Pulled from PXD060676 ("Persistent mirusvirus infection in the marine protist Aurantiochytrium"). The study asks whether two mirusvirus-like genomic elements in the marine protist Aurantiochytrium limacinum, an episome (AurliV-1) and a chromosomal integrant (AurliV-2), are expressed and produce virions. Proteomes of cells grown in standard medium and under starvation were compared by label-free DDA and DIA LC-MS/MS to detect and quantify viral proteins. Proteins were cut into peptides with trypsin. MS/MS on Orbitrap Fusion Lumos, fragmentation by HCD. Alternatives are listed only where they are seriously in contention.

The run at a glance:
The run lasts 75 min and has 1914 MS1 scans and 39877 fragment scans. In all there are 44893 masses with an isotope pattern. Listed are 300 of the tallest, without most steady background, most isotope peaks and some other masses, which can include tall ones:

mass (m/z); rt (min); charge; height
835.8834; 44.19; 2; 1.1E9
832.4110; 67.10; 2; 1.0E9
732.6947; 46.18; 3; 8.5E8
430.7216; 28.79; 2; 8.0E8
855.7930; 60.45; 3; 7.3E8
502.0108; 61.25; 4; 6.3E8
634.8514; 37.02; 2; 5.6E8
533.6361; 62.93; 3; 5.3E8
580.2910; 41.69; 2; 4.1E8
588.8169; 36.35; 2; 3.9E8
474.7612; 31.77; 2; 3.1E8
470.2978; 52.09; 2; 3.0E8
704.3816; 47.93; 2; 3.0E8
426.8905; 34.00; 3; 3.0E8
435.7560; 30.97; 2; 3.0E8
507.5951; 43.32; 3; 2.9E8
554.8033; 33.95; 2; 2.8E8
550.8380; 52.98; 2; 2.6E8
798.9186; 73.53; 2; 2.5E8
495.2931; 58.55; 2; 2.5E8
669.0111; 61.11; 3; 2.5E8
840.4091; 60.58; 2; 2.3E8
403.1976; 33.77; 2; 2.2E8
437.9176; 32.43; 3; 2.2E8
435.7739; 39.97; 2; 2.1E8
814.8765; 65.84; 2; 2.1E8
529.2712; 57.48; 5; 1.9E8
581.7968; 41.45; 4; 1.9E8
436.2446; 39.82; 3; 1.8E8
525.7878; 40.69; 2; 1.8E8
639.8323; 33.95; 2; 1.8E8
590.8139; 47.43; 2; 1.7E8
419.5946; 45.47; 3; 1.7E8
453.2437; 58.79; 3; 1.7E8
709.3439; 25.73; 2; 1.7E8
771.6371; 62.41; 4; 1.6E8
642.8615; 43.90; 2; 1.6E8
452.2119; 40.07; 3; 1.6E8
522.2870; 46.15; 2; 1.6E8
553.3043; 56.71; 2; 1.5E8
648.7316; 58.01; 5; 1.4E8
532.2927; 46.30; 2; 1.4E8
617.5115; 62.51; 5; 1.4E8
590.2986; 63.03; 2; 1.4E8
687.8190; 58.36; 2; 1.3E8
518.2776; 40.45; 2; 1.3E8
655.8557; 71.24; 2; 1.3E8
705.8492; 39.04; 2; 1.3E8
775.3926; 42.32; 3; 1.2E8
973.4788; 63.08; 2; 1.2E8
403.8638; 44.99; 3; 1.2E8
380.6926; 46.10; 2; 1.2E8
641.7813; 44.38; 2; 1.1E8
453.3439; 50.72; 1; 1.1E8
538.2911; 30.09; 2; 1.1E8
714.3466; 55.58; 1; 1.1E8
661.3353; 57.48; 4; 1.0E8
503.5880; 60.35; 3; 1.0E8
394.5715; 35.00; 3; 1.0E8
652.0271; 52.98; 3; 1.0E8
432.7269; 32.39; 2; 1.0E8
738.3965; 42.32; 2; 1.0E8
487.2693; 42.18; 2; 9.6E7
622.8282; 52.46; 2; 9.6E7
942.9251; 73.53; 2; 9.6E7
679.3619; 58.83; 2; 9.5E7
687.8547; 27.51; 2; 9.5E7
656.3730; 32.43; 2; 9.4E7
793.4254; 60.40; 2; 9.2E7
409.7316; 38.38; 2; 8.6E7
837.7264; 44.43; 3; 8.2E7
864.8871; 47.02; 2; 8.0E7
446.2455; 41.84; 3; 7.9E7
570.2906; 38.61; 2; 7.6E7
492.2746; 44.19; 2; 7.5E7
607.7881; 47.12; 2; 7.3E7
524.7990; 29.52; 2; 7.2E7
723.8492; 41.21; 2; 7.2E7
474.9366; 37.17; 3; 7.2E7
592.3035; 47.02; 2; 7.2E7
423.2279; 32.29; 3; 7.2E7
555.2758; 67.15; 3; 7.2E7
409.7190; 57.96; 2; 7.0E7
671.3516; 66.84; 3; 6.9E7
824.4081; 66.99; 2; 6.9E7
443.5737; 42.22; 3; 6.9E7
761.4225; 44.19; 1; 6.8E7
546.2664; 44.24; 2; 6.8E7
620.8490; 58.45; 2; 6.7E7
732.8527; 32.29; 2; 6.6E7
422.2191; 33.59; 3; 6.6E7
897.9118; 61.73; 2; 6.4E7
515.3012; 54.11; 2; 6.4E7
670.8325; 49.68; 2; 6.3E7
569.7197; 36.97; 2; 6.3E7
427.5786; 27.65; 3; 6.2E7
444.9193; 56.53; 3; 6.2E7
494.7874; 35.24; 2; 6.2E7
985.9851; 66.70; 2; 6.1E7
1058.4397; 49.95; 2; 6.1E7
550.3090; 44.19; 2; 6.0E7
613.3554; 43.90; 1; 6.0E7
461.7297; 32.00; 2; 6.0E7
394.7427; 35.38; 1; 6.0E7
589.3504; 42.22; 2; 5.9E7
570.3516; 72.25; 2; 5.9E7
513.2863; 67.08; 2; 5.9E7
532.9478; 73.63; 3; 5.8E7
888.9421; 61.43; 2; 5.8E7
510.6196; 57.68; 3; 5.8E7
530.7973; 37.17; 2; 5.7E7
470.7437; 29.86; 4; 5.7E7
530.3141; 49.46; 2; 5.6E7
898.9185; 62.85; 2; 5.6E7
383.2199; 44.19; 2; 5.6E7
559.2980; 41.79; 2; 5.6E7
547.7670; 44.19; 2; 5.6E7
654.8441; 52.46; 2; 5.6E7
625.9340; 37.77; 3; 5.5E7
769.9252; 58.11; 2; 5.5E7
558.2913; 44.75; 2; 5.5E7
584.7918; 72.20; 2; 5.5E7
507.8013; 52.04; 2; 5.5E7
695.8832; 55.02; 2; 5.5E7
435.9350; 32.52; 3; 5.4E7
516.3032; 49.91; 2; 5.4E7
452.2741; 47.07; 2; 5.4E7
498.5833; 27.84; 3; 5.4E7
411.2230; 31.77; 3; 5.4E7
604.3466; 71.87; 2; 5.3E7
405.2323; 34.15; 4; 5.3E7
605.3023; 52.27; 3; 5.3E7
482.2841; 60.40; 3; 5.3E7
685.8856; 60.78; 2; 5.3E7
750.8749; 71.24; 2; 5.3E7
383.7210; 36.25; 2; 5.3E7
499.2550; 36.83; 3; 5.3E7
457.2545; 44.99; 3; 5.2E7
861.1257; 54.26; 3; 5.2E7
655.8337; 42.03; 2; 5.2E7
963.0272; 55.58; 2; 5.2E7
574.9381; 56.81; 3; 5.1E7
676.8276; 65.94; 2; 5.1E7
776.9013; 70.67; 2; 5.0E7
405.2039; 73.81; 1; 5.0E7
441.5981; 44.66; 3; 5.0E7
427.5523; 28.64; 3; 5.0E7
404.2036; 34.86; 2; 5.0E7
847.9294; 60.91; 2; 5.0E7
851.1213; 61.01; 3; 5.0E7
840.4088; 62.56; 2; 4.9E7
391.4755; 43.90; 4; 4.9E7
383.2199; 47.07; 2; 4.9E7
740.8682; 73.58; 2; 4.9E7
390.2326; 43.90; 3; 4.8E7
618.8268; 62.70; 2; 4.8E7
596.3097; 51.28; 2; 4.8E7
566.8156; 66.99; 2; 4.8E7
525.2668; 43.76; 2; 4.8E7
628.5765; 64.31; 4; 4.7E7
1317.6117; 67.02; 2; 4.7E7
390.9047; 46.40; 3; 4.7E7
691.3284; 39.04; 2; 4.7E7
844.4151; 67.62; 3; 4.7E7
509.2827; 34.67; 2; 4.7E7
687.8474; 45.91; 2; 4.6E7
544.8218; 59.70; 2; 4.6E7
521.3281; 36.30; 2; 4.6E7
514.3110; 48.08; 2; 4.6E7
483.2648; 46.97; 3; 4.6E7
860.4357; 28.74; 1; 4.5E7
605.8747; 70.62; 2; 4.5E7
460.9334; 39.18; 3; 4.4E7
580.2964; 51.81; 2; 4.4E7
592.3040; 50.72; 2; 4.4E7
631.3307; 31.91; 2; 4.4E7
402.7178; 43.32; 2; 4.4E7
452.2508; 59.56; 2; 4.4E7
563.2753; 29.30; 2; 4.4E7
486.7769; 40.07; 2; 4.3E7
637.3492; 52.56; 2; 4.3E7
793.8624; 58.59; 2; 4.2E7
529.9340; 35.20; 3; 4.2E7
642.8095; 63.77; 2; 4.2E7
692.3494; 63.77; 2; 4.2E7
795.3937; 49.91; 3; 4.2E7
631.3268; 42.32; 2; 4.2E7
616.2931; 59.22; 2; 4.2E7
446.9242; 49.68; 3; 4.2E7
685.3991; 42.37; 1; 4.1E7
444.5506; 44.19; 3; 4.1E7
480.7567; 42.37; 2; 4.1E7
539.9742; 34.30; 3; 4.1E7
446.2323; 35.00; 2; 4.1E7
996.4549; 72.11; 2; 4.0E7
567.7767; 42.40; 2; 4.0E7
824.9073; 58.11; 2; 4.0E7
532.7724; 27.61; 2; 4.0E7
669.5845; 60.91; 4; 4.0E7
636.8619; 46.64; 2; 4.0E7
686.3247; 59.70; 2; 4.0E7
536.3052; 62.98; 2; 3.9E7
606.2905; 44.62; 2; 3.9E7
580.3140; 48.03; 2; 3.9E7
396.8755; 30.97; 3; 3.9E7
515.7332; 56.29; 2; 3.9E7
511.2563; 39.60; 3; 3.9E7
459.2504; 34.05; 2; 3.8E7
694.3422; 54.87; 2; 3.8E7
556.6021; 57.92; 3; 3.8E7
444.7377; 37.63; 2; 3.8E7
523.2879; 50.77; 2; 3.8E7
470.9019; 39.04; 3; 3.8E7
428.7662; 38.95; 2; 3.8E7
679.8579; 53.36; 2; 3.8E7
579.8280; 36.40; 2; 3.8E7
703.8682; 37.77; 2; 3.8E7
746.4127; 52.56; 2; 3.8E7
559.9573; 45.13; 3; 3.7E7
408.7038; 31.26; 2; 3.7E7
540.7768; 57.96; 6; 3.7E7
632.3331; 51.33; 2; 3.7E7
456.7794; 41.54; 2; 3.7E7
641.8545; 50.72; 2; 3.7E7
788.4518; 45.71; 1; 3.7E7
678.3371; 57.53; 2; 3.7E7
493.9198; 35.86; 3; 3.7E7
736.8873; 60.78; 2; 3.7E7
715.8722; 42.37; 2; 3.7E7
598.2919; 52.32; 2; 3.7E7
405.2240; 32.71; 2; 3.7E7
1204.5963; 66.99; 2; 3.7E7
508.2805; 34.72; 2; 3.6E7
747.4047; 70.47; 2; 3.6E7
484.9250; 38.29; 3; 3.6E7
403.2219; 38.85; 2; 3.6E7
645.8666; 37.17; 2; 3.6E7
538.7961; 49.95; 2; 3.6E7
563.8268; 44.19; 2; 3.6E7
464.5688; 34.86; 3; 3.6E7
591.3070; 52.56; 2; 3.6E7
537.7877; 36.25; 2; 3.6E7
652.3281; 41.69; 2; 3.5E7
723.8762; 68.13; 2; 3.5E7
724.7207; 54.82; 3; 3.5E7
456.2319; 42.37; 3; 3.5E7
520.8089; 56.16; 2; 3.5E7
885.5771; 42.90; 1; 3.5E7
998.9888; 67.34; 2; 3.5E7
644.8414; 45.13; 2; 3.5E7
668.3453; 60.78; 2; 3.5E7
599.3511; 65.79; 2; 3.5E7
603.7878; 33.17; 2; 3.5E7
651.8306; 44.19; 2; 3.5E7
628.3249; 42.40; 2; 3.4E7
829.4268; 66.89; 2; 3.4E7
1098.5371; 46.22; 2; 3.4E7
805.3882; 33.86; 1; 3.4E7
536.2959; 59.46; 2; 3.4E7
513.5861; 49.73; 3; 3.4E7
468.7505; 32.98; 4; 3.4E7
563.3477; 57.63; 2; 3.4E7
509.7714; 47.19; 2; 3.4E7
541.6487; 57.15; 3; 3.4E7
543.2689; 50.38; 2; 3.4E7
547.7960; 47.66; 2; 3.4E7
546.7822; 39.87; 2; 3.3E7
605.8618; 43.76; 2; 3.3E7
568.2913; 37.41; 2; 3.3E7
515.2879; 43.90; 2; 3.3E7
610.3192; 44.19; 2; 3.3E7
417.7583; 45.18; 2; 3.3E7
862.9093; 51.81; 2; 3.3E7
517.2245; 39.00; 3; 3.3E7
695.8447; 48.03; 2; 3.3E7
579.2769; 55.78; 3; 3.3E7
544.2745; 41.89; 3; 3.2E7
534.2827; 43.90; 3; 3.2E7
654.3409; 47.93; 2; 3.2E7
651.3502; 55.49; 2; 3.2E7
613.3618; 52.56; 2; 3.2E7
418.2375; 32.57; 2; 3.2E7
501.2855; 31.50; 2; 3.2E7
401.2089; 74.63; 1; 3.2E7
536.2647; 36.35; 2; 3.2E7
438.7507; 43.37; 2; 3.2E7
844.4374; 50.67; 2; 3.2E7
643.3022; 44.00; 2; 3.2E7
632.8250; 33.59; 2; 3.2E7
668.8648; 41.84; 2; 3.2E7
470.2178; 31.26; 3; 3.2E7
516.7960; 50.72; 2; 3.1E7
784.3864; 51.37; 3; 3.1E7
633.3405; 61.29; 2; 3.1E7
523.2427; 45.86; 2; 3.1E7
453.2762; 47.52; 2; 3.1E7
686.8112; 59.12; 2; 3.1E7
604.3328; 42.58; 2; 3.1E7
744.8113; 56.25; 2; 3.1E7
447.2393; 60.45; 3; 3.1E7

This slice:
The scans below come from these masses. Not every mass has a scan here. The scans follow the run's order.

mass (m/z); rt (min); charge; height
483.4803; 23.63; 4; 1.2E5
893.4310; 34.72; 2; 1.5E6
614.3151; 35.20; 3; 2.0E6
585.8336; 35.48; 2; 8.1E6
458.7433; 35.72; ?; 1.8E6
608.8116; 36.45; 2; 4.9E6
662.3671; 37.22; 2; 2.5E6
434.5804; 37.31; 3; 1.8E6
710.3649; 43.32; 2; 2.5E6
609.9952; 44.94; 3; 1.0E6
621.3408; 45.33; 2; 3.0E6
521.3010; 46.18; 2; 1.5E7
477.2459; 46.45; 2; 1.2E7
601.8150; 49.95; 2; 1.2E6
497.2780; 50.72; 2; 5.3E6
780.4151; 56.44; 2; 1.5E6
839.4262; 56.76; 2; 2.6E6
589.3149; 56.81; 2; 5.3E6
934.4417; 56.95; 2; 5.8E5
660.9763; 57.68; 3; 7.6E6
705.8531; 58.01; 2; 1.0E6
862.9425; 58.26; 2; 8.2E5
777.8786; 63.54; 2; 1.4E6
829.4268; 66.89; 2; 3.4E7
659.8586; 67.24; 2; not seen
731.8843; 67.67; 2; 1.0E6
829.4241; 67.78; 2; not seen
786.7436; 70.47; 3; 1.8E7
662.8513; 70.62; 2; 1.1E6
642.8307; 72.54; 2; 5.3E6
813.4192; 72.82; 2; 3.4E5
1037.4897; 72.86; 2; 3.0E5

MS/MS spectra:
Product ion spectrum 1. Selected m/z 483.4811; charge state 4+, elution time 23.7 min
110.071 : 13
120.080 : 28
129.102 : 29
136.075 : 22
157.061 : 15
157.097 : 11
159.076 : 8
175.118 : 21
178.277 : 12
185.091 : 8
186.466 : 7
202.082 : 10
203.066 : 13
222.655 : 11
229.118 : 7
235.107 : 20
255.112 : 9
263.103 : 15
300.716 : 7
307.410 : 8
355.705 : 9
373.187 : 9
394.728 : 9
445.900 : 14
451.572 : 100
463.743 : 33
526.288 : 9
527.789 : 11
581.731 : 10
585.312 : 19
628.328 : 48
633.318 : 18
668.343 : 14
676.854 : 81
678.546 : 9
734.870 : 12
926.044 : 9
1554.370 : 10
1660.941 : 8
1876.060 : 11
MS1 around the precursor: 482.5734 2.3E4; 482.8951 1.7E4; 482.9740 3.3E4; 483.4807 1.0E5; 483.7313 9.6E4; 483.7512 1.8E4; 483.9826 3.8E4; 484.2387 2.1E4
Shortlist:
#1 GGSDFDPSNKSEHEIRR, 0.95
Peaks accounted for:
mz,ion
110.071,H immonium
120.080,F immonium
157.097,internal PS-28
175.118,y1
185.091,internal PS
202.082,b3
203.066,internal SD
222.655,y3^2
235.107,internal DF-28
263.103,internal DF
355.705,y5^2
451.572,y11^3
463.743,y7^2
527.789,y8^2
628.328,y10^2
668.343,y11-17^2
676.854,y11^2

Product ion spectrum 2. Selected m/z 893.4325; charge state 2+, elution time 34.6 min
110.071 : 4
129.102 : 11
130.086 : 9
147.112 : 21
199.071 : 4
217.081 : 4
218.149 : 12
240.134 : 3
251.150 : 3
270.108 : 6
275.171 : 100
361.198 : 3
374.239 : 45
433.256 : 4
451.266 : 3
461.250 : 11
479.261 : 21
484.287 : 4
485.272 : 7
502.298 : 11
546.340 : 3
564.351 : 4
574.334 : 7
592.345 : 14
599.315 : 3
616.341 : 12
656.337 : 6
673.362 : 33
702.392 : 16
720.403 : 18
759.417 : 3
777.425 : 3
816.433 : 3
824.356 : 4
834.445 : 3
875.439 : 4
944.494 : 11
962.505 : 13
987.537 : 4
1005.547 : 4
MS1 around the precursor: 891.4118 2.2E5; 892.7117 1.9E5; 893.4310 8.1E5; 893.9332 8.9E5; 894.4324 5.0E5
Shortlist:
#1 EIVHIQGGQC[Trioxidation]GNQVGAK, 0.90
Peaks accounted for:
mz,ion
110.071,H immonium
129.102,y1-18
130.086,y1-17
147.112,y1
218.149,y2
251.150,internal HI
275.171,y3
374.239,y4
451.266,a4
461.250,b4-18
479.261,b4
485.272,y5-17
502.298,y5
564.351,a5
574.334,b5-18
592.345,b5
599.315,y6-17
616.341,y6
656.337,y7-17
673.362,y7
702.392,b6-18
720.403,b6
759.417,b7-18
777.425,b7
816.433,b8-18
824.356,y8
834.445,b8
944.494,b9-18
962.505,b9

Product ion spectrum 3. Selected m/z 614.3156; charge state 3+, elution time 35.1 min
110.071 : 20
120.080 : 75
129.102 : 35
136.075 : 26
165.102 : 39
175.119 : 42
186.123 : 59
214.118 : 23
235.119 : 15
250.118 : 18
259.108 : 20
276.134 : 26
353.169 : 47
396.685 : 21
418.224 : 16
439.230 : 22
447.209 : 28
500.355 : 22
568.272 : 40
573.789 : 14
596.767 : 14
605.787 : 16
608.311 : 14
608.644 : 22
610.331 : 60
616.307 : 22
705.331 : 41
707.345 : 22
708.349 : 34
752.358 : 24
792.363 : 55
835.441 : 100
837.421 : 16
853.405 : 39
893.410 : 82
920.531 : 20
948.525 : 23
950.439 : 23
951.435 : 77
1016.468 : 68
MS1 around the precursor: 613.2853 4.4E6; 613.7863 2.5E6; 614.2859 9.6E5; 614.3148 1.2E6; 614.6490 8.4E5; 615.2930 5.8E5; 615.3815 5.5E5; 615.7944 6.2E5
Shortlist: none found

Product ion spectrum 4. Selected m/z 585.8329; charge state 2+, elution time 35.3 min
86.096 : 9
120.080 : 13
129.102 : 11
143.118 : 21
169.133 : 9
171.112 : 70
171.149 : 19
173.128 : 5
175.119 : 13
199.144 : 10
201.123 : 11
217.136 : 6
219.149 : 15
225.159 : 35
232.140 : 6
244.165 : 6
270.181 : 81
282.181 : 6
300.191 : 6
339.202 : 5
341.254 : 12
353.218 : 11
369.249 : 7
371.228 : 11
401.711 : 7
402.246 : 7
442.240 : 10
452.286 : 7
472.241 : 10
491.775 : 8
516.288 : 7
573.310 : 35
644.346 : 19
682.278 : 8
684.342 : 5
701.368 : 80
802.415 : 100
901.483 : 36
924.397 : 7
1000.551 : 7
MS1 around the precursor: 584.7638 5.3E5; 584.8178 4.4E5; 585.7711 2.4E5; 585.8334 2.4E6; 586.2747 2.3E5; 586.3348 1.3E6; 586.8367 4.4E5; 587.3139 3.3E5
Shortlist:
#1 VAVVTGAGNGLGR, 0.99
Peaks accounted for:
mz,ion
86.096,L/I immonium
143.118,a2
171.112,b2
171.149,internal VV-28
173.128,internal VT-28
175.119,y1
199.144,internal VV
201.123,internal VT
232.140,y2
270.181,b3
282.181,internal VVT-18
300.191,internal VVT
341.254,a4
369.249,b4
371.228,internal AVVT
401.711,y9^2
402.246,y4
442.240,y10-18^2
452.286,b5-18
491.775,y11-18^2
516.288,y5
573.310,y6
644.346,y7
684.342,y8-17
701.368,y8
802.415,y9
901.483,y10
1000.551,y11

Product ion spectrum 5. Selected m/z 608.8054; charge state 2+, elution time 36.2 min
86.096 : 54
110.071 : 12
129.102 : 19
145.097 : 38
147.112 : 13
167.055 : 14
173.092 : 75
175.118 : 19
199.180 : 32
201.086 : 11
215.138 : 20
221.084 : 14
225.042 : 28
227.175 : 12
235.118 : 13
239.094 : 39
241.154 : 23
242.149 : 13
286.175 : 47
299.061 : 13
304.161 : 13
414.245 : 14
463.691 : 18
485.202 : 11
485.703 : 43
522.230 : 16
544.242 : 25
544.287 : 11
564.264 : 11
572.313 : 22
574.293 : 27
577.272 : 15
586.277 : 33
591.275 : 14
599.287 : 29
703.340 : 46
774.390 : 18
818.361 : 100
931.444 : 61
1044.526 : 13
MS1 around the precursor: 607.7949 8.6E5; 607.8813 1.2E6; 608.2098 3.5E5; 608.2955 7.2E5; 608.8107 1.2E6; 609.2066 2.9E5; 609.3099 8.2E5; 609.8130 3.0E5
Shortlist:
#1 TAIIDENGVER, 0.90
Peaks accounted for:
mz,ion
86.096,L/I immonium
145.097,a2
173.092,b2
175.118,y1
199.180,internal II-28
227.175,internal II
286.175,b3
304.161,y2
574.293,y5
703.340,y6
818.361,y7
931.444,y8
1044.526,y9

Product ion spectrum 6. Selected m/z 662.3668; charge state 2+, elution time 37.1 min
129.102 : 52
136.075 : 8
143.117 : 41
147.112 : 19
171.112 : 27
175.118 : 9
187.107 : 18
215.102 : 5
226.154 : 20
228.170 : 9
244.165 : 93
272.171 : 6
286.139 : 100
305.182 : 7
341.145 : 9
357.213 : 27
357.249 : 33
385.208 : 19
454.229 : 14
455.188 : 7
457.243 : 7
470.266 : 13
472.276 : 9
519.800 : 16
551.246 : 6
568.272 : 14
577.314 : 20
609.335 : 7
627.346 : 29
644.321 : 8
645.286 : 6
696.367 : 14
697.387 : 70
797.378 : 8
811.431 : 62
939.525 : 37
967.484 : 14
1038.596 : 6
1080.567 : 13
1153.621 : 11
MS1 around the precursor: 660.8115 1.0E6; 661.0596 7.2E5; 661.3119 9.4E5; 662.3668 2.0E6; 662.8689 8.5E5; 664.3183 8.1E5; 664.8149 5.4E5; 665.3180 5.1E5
Shortlist:
#1 AVDVKNPQDLPK, 0.99
Peaks accounted for:
mz,ion
129.102,y1-18
143.117,a2
147.112,y1
171.112,b2
187.107,internal VD-28
215.102,internal VD
226.154,y2-18
228.170,internal VK
244.165,y2
286.139,b3
341.145,internal PQD
357.213,a4
357.249,y3
385.208,b4
454.229,internal PQDL
455.188,internal NPQD
457.243,internal DVKN
470.266,y8^2
472.276,y4
519.800,y9^2
577.314,y10^2
609.335,b6-18
627.346,b6
697.387,y6
811.431,y7
939.525,y8
967.484,b9
1038.596,y9
1080.567,b10
1153.621,y10

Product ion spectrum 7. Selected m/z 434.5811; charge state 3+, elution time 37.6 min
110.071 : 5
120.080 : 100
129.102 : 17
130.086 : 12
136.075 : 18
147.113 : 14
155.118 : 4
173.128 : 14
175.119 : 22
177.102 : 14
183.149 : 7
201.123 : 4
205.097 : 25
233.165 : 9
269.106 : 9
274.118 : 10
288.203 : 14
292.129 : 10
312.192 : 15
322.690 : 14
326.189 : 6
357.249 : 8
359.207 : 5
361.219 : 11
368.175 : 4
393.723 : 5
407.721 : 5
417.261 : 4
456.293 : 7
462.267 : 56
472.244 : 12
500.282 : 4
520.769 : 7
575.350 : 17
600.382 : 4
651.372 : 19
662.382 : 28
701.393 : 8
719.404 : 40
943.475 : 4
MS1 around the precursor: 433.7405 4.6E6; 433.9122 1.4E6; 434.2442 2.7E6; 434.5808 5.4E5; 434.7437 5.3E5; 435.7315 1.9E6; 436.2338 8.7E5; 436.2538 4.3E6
Shortlist:
#1 FLRPHYEPLK at M+2, 0.99
Peaks accounted for:
mz,ion
110.071,H immonium
120.080,F immonium
129.102,y1-18
130.086,y1-17
136.075,Y immonium
147.113,y1
233.165,a2
326.189,b5^2
357.249,y3
407.721,b6^2
417.261,b3
472.244,b7^2
520.769,b8^2
651.372,b5
943.475,b7

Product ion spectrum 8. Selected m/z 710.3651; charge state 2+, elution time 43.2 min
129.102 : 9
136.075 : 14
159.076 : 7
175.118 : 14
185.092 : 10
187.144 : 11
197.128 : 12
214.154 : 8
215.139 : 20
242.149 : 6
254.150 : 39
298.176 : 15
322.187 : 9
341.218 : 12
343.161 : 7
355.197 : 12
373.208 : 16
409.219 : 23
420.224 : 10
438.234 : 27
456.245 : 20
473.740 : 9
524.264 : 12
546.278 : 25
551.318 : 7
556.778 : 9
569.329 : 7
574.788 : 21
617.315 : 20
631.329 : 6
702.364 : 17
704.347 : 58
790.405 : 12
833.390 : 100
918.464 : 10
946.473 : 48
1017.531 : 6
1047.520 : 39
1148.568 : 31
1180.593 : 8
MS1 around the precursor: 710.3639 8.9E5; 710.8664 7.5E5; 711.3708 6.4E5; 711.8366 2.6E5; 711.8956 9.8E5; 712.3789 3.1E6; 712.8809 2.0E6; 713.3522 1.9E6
Shortlist:
#1 GTITTIESAHSFR, 0.99
Peaks accounted for:
mz,ion
159.076,b2
175.118,y1
187.144,internal TI-28
197.128,internal TI-18
215.139,internal TI
254.150,b3-18
322.187,y2
355.197,b4-18
373.208,b4
409.219,y3
456.245,b5-18
473.740,y8^2
524.264,y9^2
546.278,y4
569.329,b6-18
574.788,y10^2
617.315,y5
631.329,y11^2
704.347,y6
833.390,y7
946.473,y8
1047.520,y9
1148.568,y10

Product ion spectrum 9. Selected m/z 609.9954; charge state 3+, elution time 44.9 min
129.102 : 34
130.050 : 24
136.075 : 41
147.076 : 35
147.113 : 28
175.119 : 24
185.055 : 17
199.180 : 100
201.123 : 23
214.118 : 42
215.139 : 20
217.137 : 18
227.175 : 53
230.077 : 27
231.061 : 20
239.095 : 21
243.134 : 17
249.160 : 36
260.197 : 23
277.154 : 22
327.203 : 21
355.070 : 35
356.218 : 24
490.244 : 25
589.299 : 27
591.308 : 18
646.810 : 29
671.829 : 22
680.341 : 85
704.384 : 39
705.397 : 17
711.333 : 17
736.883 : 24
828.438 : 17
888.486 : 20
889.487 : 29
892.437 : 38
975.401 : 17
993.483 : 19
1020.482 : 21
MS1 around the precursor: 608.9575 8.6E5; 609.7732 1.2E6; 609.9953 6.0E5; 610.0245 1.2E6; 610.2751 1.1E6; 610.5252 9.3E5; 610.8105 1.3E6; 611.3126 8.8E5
Shortlist: no confident match

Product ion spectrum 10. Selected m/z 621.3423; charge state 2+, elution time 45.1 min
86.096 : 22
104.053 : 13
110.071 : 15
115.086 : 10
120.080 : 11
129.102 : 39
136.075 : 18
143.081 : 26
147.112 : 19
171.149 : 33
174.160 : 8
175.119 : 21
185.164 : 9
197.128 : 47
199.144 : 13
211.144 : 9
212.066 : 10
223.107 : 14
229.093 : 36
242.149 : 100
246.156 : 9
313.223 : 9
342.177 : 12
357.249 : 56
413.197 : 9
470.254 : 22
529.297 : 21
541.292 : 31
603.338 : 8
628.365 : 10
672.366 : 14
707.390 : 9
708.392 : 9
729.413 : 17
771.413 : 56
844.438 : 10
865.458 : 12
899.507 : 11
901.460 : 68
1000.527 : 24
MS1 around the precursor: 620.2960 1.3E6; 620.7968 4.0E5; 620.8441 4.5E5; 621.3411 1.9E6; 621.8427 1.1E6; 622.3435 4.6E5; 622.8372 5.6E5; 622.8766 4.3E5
Shortlist:
#1 AAVVGDTVGDPLK, 0.99
Peaks accounted for:
mz,ion
86.096,L/I immonium
115.086,a2
129.102,y1-18
143.081,b2
147.112,y1
171.149,internal VV-28
199.144,internal VV
211.144,internal PL
242.149,b3
357.249,y3
529.297,y5
541.292,y11-18^2
628.365,y6
729.413,y7
844.438,y8
901.460,y9
1000.527,y10

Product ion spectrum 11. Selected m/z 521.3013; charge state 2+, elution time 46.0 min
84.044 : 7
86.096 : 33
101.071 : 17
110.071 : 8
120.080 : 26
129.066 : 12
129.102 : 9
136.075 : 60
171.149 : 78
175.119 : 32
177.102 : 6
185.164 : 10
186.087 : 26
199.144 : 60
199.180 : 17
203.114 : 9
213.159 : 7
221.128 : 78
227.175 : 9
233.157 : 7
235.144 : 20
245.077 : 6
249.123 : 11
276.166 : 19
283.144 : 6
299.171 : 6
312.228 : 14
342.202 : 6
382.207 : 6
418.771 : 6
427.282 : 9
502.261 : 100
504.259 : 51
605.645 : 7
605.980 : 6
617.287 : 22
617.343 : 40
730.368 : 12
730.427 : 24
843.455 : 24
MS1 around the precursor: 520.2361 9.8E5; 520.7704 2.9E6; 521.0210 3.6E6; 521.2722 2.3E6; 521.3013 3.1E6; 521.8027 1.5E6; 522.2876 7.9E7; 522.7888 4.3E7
Shortlist:
#1 VVLLDPETR, 0.99
Peaks accounted for:
mz,ion
84.044,E-18 immonium
86.096,L/I immonium
171.149,a2
175.119,y1
185.164,internal VL-28
199.144,b2
199.180,internal LL-28
213.159,internal VL
227.175,internal LL
276.166,y2
312.228,b3
342.202,internal LLD
502.261,y4
617.287,y5
730.368,y6
843.455,y7

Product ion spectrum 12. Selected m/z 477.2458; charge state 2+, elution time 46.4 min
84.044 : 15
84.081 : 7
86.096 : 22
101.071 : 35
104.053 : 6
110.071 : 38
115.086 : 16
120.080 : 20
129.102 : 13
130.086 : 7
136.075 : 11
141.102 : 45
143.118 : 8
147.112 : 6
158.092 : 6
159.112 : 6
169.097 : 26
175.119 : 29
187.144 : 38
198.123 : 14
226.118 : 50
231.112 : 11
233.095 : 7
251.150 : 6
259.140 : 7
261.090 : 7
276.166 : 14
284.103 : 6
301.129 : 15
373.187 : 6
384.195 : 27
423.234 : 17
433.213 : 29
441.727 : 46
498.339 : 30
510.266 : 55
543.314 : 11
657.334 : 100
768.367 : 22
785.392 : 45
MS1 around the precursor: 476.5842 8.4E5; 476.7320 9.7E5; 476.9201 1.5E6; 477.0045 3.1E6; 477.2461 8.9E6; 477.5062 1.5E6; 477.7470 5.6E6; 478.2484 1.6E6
Shortlist:
#1 APQFSFTR, 0.99
Peaks accounted for:
mz,ion
84.044,Q-17 immonium
101.071,Q immonium
120.080,F immonium
141.102,a2
158.092,y1-17
169.097,b2
175.119,y1
198.123,internal PQ-28
226.118,internal PQ
259.140,y2-17
276.166,y2
373.187,internal PQF
384.195,y6-18^2
423.234,y3
433.213,y7-17^2
441.727,y7^2
510.266,y4
657.334,y5
768.367,y6-17
785.392,y6

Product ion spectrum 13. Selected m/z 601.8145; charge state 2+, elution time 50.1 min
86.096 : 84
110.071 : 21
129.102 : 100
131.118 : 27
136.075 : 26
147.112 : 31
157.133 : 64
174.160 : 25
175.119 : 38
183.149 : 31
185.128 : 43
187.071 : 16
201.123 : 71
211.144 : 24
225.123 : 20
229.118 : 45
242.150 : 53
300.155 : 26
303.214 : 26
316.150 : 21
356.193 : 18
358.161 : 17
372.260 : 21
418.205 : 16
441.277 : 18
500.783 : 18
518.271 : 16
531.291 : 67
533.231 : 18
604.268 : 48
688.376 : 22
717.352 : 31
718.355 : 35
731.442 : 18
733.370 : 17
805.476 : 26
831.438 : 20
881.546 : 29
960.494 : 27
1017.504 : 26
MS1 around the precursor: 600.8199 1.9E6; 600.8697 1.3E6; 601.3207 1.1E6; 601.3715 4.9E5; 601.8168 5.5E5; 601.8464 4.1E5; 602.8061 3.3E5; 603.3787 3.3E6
Shortlist:
#1 SDLAQHYLQK, 0.40
#2 DALAVAKDENR at M+1, 0.05
#3 anything else, 0.55
Different peptides fit this precursor.
Fragments explained for the first candidate:
mz,ion
86.096,L/I immonium
110.071,H immonium
129.102,y1-18
136.075,Y immonium
147.112,y1
316.150,b3
500.783,y8^2
688.376,y5

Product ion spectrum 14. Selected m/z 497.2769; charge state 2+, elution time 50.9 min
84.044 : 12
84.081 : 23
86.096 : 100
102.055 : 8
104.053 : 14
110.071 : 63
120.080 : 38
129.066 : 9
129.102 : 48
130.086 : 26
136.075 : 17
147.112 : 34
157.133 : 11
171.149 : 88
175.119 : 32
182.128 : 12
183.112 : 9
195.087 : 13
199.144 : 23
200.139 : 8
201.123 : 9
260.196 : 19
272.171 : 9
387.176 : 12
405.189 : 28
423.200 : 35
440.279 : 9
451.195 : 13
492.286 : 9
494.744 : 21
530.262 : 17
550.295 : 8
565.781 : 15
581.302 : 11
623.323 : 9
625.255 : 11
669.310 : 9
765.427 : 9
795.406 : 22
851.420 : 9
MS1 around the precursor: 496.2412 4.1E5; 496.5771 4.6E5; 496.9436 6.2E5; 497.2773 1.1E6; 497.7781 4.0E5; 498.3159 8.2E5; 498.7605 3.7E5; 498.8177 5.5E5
Shortlist:
#1 VVTAMTMLK, 0.98
Peaks accounted for:
mz,ion
84.081,K-17 immonium
86.096,L/I immonium
104.053,M immonium
129.102,y1-18
130.086,y1-17
147.112,y1
171.149,a2
199.144,b2
260.196,y2
492.286,y4
623.323,y5
795.406,y7

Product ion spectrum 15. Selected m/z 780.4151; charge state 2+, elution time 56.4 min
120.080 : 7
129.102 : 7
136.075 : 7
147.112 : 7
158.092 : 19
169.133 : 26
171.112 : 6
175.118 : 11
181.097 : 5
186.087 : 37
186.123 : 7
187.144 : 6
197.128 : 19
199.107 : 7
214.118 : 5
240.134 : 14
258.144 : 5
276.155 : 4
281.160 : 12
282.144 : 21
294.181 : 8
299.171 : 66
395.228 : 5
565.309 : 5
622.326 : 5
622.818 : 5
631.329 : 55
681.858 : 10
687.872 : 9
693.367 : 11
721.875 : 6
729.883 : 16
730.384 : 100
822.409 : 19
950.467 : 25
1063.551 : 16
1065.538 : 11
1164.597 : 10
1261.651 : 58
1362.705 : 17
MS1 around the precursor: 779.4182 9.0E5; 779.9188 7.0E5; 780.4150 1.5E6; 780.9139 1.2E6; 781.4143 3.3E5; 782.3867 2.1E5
Shortlist:
#1 VPPSIAQFNN[Deamidated]TLEK at M+1, 0.25
#2 VPPSIAQFN[Deamidated]NTLEK at M+1, 0.25
#3 VPPSIAQ[Deamidated]FNNTLEK at M+1, 0.10
#4 anything else, 0.40
Fragments explained for the first candidate:
mz,ion
120.080,F immonium
129.102,y1-18
147.112,y1
169.133,a2
197.128,b2
258.144,y2-18
276.155,y2
282.144,internal PPS
294.181,b3
395.228,internal PPSI
681.858,y12^2
721.875,y13-17^2
730.384,y13^2
1065.538,y9
1362.705,y12

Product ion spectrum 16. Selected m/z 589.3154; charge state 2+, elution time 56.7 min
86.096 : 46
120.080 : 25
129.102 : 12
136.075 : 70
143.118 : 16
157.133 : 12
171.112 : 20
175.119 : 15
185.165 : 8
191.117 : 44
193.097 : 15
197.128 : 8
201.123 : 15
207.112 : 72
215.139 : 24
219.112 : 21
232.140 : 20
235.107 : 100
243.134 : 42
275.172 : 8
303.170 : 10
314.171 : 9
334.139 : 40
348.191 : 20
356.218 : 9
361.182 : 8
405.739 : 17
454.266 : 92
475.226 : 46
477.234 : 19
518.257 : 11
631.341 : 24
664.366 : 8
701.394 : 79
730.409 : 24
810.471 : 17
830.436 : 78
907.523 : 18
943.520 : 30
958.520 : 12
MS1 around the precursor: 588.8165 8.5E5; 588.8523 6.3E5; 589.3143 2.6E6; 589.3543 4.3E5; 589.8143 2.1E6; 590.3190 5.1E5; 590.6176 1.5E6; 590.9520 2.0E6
Shortlist:
#1 YAIEILNEGR, 0.99
Peaks accounted for:
mz,ion
86.096,L/I immonium
136.075,Y immonium
175.119,y1
207.112,a2
215.139,internal IE-28
232.140,y2
235.107,b2
243.134,internal IE
314.171,internal AIE
348.191,b3
356.218,internal IEI
361.182,y3
475.226,y4
477.234,b4
701.394,y6
830.436,y7
943.520,y8

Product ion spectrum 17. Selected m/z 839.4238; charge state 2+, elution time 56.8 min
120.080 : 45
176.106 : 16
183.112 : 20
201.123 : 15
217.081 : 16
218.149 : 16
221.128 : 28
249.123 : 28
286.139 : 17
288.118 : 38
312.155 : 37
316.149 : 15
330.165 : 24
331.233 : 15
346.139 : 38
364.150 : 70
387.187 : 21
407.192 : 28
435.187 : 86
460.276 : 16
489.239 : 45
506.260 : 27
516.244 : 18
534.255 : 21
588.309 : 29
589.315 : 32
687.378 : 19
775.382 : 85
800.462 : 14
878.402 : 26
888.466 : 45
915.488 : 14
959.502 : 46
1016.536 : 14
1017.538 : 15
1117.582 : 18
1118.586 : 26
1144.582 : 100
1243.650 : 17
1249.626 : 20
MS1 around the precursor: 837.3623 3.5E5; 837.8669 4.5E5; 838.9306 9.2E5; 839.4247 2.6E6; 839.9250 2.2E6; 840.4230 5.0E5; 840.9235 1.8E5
Shortlist:
#1 LSEVMTTDLVVGQER at M+1, 0.90
Peaks accounted for:
mz,ion
183.112,b2-18
201.123,b2
312.155,b3-18
316.149,internal SEV
330.165,b3
489.239,y4
588.309,y5
589.315,y5 isotope
687.378,y6
800.462,y7
915.488,y8
1016.536,y9
1017.538,y9 isotope
1117.582,y10
1118.586,y10 isotope

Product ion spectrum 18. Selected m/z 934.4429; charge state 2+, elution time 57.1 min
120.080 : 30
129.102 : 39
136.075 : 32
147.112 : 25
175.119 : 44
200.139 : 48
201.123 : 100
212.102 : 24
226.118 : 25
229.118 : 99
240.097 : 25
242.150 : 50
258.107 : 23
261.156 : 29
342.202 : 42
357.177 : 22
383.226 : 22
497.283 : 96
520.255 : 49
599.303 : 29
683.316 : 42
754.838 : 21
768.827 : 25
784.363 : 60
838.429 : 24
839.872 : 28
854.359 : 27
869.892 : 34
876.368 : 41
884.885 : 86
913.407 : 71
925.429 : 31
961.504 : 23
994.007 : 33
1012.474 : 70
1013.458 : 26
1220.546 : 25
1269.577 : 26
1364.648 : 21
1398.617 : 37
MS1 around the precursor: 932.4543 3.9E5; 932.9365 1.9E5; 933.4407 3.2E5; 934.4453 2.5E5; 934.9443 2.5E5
Shortlist:
#1 DILQEEQVETYGAMNK, 0.99
Peaks accounted for:
mz,ion
129.102,y1-18
136.075,Y immonium
147.112,y1
201.123,a2
229.118,b2
240.097,internal QE-18
242.150,internal LQ
258.107,internal QE
261.156,y2
342.202,b3
357.177,internal EQV
520.255,y5
599.303,b5
683.316,y6
754.838,y13-18^2
784.363,y7
913.407,y8
925.429,precursor-18^2
1012.474,y9
1269.577,y11
1398.617,y12

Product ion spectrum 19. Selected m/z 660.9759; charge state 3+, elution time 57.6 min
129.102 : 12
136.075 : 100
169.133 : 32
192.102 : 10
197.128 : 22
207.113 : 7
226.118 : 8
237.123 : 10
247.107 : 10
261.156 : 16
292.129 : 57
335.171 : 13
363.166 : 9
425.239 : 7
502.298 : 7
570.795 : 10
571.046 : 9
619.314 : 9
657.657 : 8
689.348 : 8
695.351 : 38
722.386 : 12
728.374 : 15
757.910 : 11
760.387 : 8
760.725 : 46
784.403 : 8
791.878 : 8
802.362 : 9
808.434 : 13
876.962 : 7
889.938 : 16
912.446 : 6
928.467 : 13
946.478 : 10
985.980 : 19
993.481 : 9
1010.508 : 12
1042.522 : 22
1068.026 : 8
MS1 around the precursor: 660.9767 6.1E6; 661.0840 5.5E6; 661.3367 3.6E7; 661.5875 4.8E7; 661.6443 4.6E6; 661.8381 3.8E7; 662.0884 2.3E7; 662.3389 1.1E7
Shortlist:
#1 YTITEDQHTEWISCVR, 0.60
#2 anything else, 0.40
Peaks accounted for:
mz,ion
136.075,Y immonium
237.123,a2
247.107,b2-18
802.362,y13^2
993.481,y8

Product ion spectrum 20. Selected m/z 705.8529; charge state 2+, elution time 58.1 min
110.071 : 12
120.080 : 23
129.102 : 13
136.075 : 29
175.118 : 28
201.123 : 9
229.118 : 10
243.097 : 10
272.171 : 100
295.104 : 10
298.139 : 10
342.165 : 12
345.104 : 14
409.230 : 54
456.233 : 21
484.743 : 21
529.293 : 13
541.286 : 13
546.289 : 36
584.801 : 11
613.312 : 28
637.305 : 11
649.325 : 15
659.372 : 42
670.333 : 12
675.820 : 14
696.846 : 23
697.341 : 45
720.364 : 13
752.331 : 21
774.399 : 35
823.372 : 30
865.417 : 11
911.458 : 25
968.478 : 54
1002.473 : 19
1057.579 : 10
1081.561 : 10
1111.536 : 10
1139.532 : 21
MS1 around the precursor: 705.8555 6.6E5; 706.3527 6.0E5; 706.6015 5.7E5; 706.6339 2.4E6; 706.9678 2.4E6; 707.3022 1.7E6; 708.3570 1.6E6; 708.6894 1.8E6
Shortlist:
#1 ANGSLGHDIHHPR, 0.99
Peaks accounted for:
mz,ion
110.071,H immonium
175.118,y1
201.123,internal SL
229.118,internal DI
272.171,y2
409.230,y3
456.233,y7^2
484.743,y8^2
541.286,y9^2
546.289,y4
584.801,y10^2
613.312,y11^2
637.305,b7
659.372,y5
670.333,y12^2
696.846,precursor-18^2
697.341,precursor-17^2
752.331,b8
774.399,y6
865.417,b9
911.458,y7
968.478,y8
1002.473,b10
1081.561,y9
1111.536,a11
1139.532,b11

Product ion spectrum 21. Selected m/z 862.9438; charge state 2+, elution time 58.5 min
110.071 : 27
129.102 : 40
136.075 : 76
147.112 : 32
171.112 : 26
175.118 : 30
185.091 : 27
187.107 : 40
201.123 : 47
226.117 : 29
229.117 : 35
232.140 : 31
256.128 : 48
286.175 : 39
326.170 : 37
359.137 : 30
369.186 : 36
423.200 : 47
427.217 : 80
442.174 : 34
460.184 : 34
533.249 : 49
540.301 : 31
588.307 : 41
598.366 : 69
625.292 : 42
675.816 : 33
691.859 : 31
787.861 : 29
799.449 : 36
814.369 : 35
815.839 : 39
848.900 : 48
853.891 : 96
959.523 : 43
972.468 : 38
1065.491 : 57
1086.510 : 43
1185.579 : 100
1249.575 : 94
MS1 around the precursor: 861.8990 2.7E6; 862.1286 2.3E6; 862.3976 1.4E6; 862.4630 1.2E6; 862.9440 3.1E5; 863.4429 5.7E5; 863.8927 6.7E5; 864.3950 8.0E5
Shortlist: unidentified

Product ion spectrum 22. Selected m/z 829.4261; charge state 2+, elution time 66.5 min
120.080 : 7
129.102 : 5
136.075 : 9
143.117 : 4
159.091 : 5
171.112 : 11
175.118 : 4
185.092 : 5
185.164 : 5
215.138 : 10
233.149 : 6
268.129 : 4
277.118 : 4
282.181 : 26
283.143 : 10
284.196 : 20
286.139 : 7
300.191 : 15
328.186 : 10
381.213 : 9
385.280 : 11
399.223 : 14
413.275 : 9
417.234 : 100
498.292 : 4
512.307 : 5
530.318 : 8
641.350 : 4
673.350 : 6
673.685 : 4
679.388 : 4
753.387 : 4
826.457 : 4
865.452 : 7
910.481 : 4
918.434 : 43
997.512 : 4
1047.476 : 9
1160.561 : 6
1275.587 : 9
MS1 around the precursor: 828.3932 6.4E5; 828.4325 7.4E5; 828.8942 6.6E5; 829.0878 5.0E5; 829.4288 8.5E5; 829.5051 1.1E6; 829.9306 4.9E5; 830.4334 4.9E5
Shortlist:
#1 AVLVDLEPTVCDEVR, 0.99
Peaks accounted for:
mz,ion
143.117,a2
171.112,b2
175.118,y1
284.196,b3
328.186,internal LVD
498.292,b5
918.434,y8
1047.476,y9
1160.561,y10
1275.587,y11

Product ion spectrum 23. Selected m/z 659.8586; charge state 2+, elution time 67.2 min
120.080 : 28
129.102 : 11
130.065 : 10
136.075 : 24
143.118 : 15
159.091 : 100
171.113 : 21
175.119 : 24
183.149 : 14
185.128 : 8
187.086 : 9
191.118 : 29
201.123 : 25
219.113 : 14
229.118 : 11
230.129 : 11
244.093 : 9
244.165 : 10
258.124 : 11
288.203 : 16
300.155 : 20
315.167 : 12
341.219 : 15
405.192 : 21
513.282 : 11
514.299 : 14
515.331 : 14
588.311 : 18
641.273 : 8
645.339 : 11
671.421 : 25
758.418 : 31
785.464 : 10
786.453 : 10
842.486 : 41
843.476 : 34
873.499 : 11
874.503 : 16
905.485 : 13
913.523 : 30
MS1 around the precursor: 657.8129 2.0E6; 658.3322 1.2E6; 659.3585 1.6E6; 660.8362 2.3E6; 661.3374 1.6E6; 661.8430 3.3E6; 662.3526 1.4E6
Shortlist:
#1 AFWAGNGVNIIR at M+1, 0.99
Peaks accounted for:
mz,ion
120.080,F immonium
159.091,W immonium
175.119,y1
191.118,a2
219.113,b2
230.129,internal WA-28
258.124,internal WA
288.203,y2
341.219,internal NII
405.192,b3
515.331,y4
671.421,y6
785.464,y7
842.486,y8
913.523,y9

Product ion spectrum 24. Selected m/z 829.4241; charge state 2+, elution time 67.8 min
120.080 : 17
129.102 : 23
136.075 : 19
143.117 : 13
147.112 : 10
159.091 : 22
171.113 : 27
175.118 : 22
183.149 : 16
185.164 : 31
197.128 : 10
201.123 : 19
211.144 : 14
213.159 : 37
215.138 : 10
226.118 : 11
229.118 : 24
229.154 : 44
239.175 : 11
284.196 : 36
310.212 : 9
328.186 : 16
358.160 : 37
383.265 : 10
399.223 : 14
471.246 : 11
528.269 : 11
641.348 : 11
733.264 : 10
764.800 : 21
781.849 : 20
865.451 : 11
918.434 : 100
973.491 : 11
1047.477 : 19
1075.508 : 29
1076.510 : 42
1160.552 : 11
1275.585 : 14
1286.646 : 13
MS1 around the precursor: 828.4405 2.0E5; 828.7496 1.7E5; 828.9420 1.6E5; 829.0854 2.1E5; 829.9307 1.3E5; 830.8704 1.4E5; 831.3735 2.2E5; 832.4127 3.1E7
Same precursor as scan 22. Shared peaks include that scan's b2, b3, y1, y8, y9, y10 and y11.
Shortlist:
#1 AVLVDLEPTVCDEVR, 0.99
Peaks accounted for:
mz,ion
143.117,a2
171.113,b2
175.118,y1
284.196,b3
328.186,internal LVD
358.160,internal DLE
383.265,b4
918.434,y8
1047.477,y9
1160.552,y10
1275.585,y11

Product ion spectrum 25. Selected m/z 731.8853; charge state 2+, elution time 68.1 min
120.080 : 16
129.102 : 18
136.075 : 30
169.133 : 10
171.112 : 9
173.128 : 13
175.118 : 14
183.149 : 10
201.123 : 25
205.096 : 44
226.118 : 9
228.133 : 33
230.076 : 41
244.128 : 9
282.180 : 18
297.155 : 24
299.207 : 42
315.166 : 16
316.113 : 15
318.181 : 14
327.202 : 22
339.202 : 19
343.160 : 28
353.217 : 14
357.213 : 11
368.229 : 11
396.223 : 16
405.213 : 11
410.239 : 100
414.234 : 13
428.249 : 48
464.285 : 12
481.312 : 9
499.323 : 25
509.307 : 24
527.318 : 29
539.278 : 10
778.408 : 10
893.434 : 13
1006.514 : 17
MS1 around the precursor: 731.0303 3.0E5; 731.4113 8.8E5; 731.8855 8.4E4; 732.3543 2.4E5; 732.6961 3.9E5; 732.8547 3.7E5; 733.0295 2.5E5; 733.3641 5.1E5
Shortlist:
#1 DNLLLDTYEPIR at M+1, 0.99
Peaks accounted for:
mz,ion
136.075,Y immonium
175.118,y1
230.076,b2
315.166,a3
343.160,b3
368.229,y3-17
778.408,y6
893.434,y7
1006.514,y8

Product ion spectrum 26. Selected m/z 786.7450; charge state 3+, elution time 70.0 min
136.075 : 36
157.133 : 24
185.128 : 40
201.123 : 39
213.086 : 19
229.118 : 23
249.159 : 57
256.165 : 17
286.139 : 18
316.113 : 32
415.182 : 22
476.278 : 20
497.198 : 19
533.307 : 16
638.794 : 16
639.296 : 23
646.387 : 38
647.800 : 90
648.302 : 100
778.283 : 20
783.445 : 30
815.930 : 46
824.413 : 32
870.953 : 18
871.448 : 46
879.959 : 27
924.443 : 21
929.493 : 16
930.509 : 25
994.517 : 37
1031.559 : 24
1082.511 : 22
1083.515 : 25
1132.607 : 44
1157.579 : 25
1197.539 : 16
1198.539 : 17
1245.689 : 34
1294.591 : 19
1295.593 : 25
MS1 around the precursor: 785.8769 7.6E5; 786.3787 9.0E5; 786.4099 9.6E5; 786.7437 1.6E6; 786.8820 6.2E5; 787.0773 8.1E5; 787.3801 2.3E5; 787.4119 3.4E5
Shortlist:
#1 LAAEDVQGDNVLTTFHGLSLTR at M+1, 0.99
Peaks accounted for:
mz,ion
157.133,a2
185.128,b2
256.165,b3
316.113,internal AED
415.182,internal AEDV
476.278,y4
646.387,y6
783.445,y7
815.930,y15^2
870.953,y16-18^2
871.448,y16-17^2
879.959,y16^2
929.493,y17^2
930.509,y8
1031.559,y9
1132.607,y10
1245.689,y11

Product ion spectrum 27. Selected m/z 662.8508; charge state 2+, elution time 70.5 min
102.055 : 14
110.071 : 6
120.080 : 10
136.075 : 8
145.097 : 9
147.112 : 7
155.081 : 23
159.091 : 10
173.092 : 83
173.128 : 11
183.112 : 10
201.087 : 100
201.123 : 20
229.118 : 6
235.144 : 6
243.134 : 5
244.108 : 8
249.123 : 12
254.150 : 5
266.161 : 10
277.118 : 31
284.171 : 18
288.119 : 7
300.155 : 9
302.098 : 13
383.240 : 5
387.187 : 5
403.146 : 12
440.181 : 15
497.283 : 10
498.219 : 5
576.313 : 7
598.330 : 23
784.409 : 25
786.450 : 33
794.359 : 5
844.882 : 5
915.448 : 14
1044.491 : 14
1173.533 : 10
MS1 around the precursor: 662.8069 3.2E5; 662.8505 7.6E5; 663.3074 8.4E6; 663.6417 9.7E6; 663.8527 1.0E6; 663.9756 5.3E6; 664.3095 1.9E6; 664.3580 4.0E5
Shortlist:
#1 FEYVPLGPFGAK, 0.90
Peaks accounted for:
mz,ion
102.055,E immonium
120.080,F immonium
136.075,Y immonium
147.112,y1
201.123,y2-17
249.123,a2
277.118,b2
440.181,b3
576.313,y6
786.450,y8

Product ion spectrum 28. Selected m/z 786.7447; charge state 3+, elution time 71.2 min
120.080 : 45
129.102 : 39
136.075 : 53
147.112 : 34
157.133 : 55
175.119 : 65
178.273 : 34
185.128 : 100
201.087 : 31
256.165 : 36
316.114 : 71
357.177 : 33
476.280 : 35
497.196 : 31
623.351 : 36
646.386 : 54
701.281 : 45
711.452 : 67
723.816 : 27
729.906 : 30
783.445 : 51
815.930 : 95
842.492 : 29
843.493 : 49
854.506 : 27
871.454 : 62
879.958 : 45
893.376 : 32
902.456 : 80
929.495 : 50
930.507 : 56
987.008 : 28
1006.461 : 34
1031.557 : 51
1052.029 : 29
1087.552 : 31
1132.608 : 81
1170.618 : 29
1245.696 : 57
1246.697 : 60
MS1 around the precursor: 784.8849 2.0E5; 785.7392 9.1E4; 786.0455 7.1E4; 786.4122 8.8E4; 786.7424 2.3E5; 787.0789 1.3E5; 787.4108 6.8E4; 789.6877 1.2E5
Shortlist:
#1 LAAEDVQGDNVLTTFHGLSLTR at M+1, 0.99
Peaks accounted for:
mz,ion
120.080,F immonium
157.133,a2
175.119,y1
185.128,b2
201.087,internal AE
256.165,b3
316.114,internal AED
476.280,y4
623.351,y11^2
646.386,y6
729.906,y13^2
783.445,y7
815.930,y15^2
879.958,y16^2
929.495,y17^2
930.507,y8
987.008,y18^2
1031.557,y9
1132.608,y10
1245.696,y11
1246.697,y11 isotope

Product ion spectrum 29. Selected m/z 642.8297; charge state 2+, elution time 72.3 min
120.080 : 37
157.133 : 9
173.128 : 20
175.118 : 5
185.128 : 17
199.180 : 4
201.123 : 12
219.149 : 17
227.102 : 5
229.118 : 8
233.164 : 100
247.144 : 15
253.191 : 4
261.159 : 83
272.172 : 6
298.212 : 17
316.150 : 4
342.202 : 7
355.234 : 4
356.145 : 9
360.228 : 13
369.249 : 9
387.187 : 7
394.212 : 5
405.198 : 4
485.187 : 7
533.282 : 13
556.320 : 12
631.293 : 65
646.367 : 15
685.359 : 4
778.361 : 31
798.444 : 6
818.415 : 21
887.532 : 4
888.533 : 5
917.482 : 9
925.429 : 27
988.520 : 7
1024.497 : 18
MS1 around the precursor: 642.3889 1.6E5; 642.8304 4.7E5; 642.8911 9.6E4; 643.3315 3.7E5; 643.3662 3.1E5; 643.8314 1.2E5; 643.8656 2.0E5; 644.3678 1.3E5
Shortlist: no confident match

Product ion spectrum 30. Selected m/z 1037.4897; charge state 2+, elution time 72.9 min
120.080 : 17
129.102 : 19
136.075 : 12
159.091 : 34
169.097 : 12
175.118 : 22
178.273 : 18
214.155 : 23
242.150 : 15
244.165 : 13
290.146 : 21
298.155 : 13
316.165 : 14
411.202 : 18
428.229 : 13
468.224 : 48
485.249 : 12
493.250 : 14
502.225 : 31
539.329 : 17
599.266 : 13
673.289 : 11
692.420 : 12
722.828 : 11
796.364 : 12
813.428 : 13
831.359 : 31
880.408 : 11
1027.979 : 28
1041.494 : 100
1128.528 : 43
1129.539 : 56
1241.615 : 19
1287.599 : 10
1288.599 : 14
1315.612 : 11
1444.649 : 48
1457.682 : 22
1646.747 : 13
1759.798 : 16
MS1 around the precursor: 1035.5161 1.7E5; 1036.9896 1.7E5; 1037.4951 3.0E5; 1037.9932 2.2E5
Shortlist:
#1 QLWGMSELSPLGTGNPDDR at M+1, 0.99
Peaks accounted for:
mz,ion
159.091,W immonium
175.118,y1
214.155,a2
242.150,b2
290.146,y2
411.202,b3-17
428.229,b3
468.224,b4-17
485.249,b4
502.225,y4
599.266,b5-17
673.289,y6
831.359,y8
1027.979,precursor-18^2
1041.494,y10
1128.528,y11
1129.539,b10
1241.615,y12

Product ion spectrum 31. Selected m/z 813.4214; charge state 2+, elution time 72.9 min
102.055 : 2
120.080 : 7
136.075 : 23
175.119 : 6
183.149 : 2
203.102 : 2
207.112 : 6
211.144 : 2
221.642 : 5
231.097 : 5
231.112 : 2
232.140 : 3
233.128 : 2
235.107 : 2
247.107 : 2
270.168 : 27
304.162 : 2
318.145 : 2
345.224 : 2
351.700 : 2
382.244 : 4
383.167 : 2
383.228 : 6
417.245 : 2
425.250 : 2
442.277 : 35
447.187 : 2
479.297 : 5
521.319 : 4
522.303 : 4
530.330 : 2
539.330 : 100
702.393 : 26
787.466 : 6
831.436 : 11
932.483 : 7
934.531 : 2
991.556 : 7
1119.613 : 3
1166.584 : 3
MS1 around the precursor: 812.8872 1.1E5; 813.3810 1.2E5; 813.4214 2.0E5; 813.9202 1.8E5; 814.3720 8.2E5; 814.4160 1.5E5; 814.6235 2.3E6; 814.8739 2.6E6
Shortlist:
#1 SFGGGTGAGFGSLLLER, 0.90
Peaks accounted for:
mz,ion
102.055,E immonium
120.080,F immonium
175.119,y1
207.112,a2
235.107,b2
304.162,y2
417.245,y3
530.330,y4
787.466,y7
934.531,y8
991.556,y9
1119.613,y11

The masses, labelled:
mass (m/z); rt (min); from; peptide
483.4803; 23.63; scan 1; GGSDFDPSNKSEHEIRR
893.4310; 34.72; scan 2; EIVHIQGGQC[Trioxidation]GNQVGAK
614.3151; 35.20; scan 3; unknown
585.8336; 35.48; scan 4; VAVVTGAGNGLGR
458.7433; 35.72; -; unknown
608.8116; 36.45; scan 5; TAIIDENGVER
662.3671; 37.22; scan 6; AVDVKNPQDLPK
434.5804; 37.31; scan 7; FLRPHYEPLK at M+2
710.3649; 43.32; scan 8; GTITTIESAHSFR
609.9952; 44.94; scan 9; unknown
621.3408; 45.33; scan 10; AAVVGDTVGDPLK
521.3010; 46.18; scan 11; VVLLDPETR
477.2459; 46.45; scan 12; APQFSFTR
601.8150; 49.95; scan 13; SDLAQHYLQK (only a guess)
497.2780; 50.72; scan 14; VVTAMTMLK
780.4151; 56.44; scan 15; VPPSIAQFNN[Deamidated]TLEK at M+1 (only a guess)
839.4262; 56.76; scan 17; LSEVMTTDLVVGQER at M+1
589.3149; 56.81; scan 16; YAIEILNEGR
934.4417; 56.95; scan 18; DILQEEQVETYGAMNK
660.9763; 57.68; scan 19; YTITEDQHTEWISCVR (uncertain)
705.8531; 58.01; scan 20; ANGSLGHDIHHPR
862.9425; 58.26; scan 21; unknown
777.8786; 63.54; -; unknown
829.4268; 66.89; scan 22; AVLVDLEPTVCDEVR
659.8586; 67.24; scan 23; AFWAGNGVNIIR at M+1
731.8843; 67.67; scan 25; DNLLLDTYEPIR at M+1
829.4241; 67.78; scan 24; AVLVDLEPTVCDEVR
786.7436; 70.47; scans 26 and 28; LAAEDVQGDNVLTTFHGLSLTR at M+1
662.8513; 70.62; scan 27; FEYVPLGPFGAK
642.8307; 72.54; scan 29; unknown
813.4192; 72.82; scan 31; SFGGGTGAGFGSLLLER
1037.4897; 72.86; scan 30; QLWGMSELSPLGTGNPDDR at M+1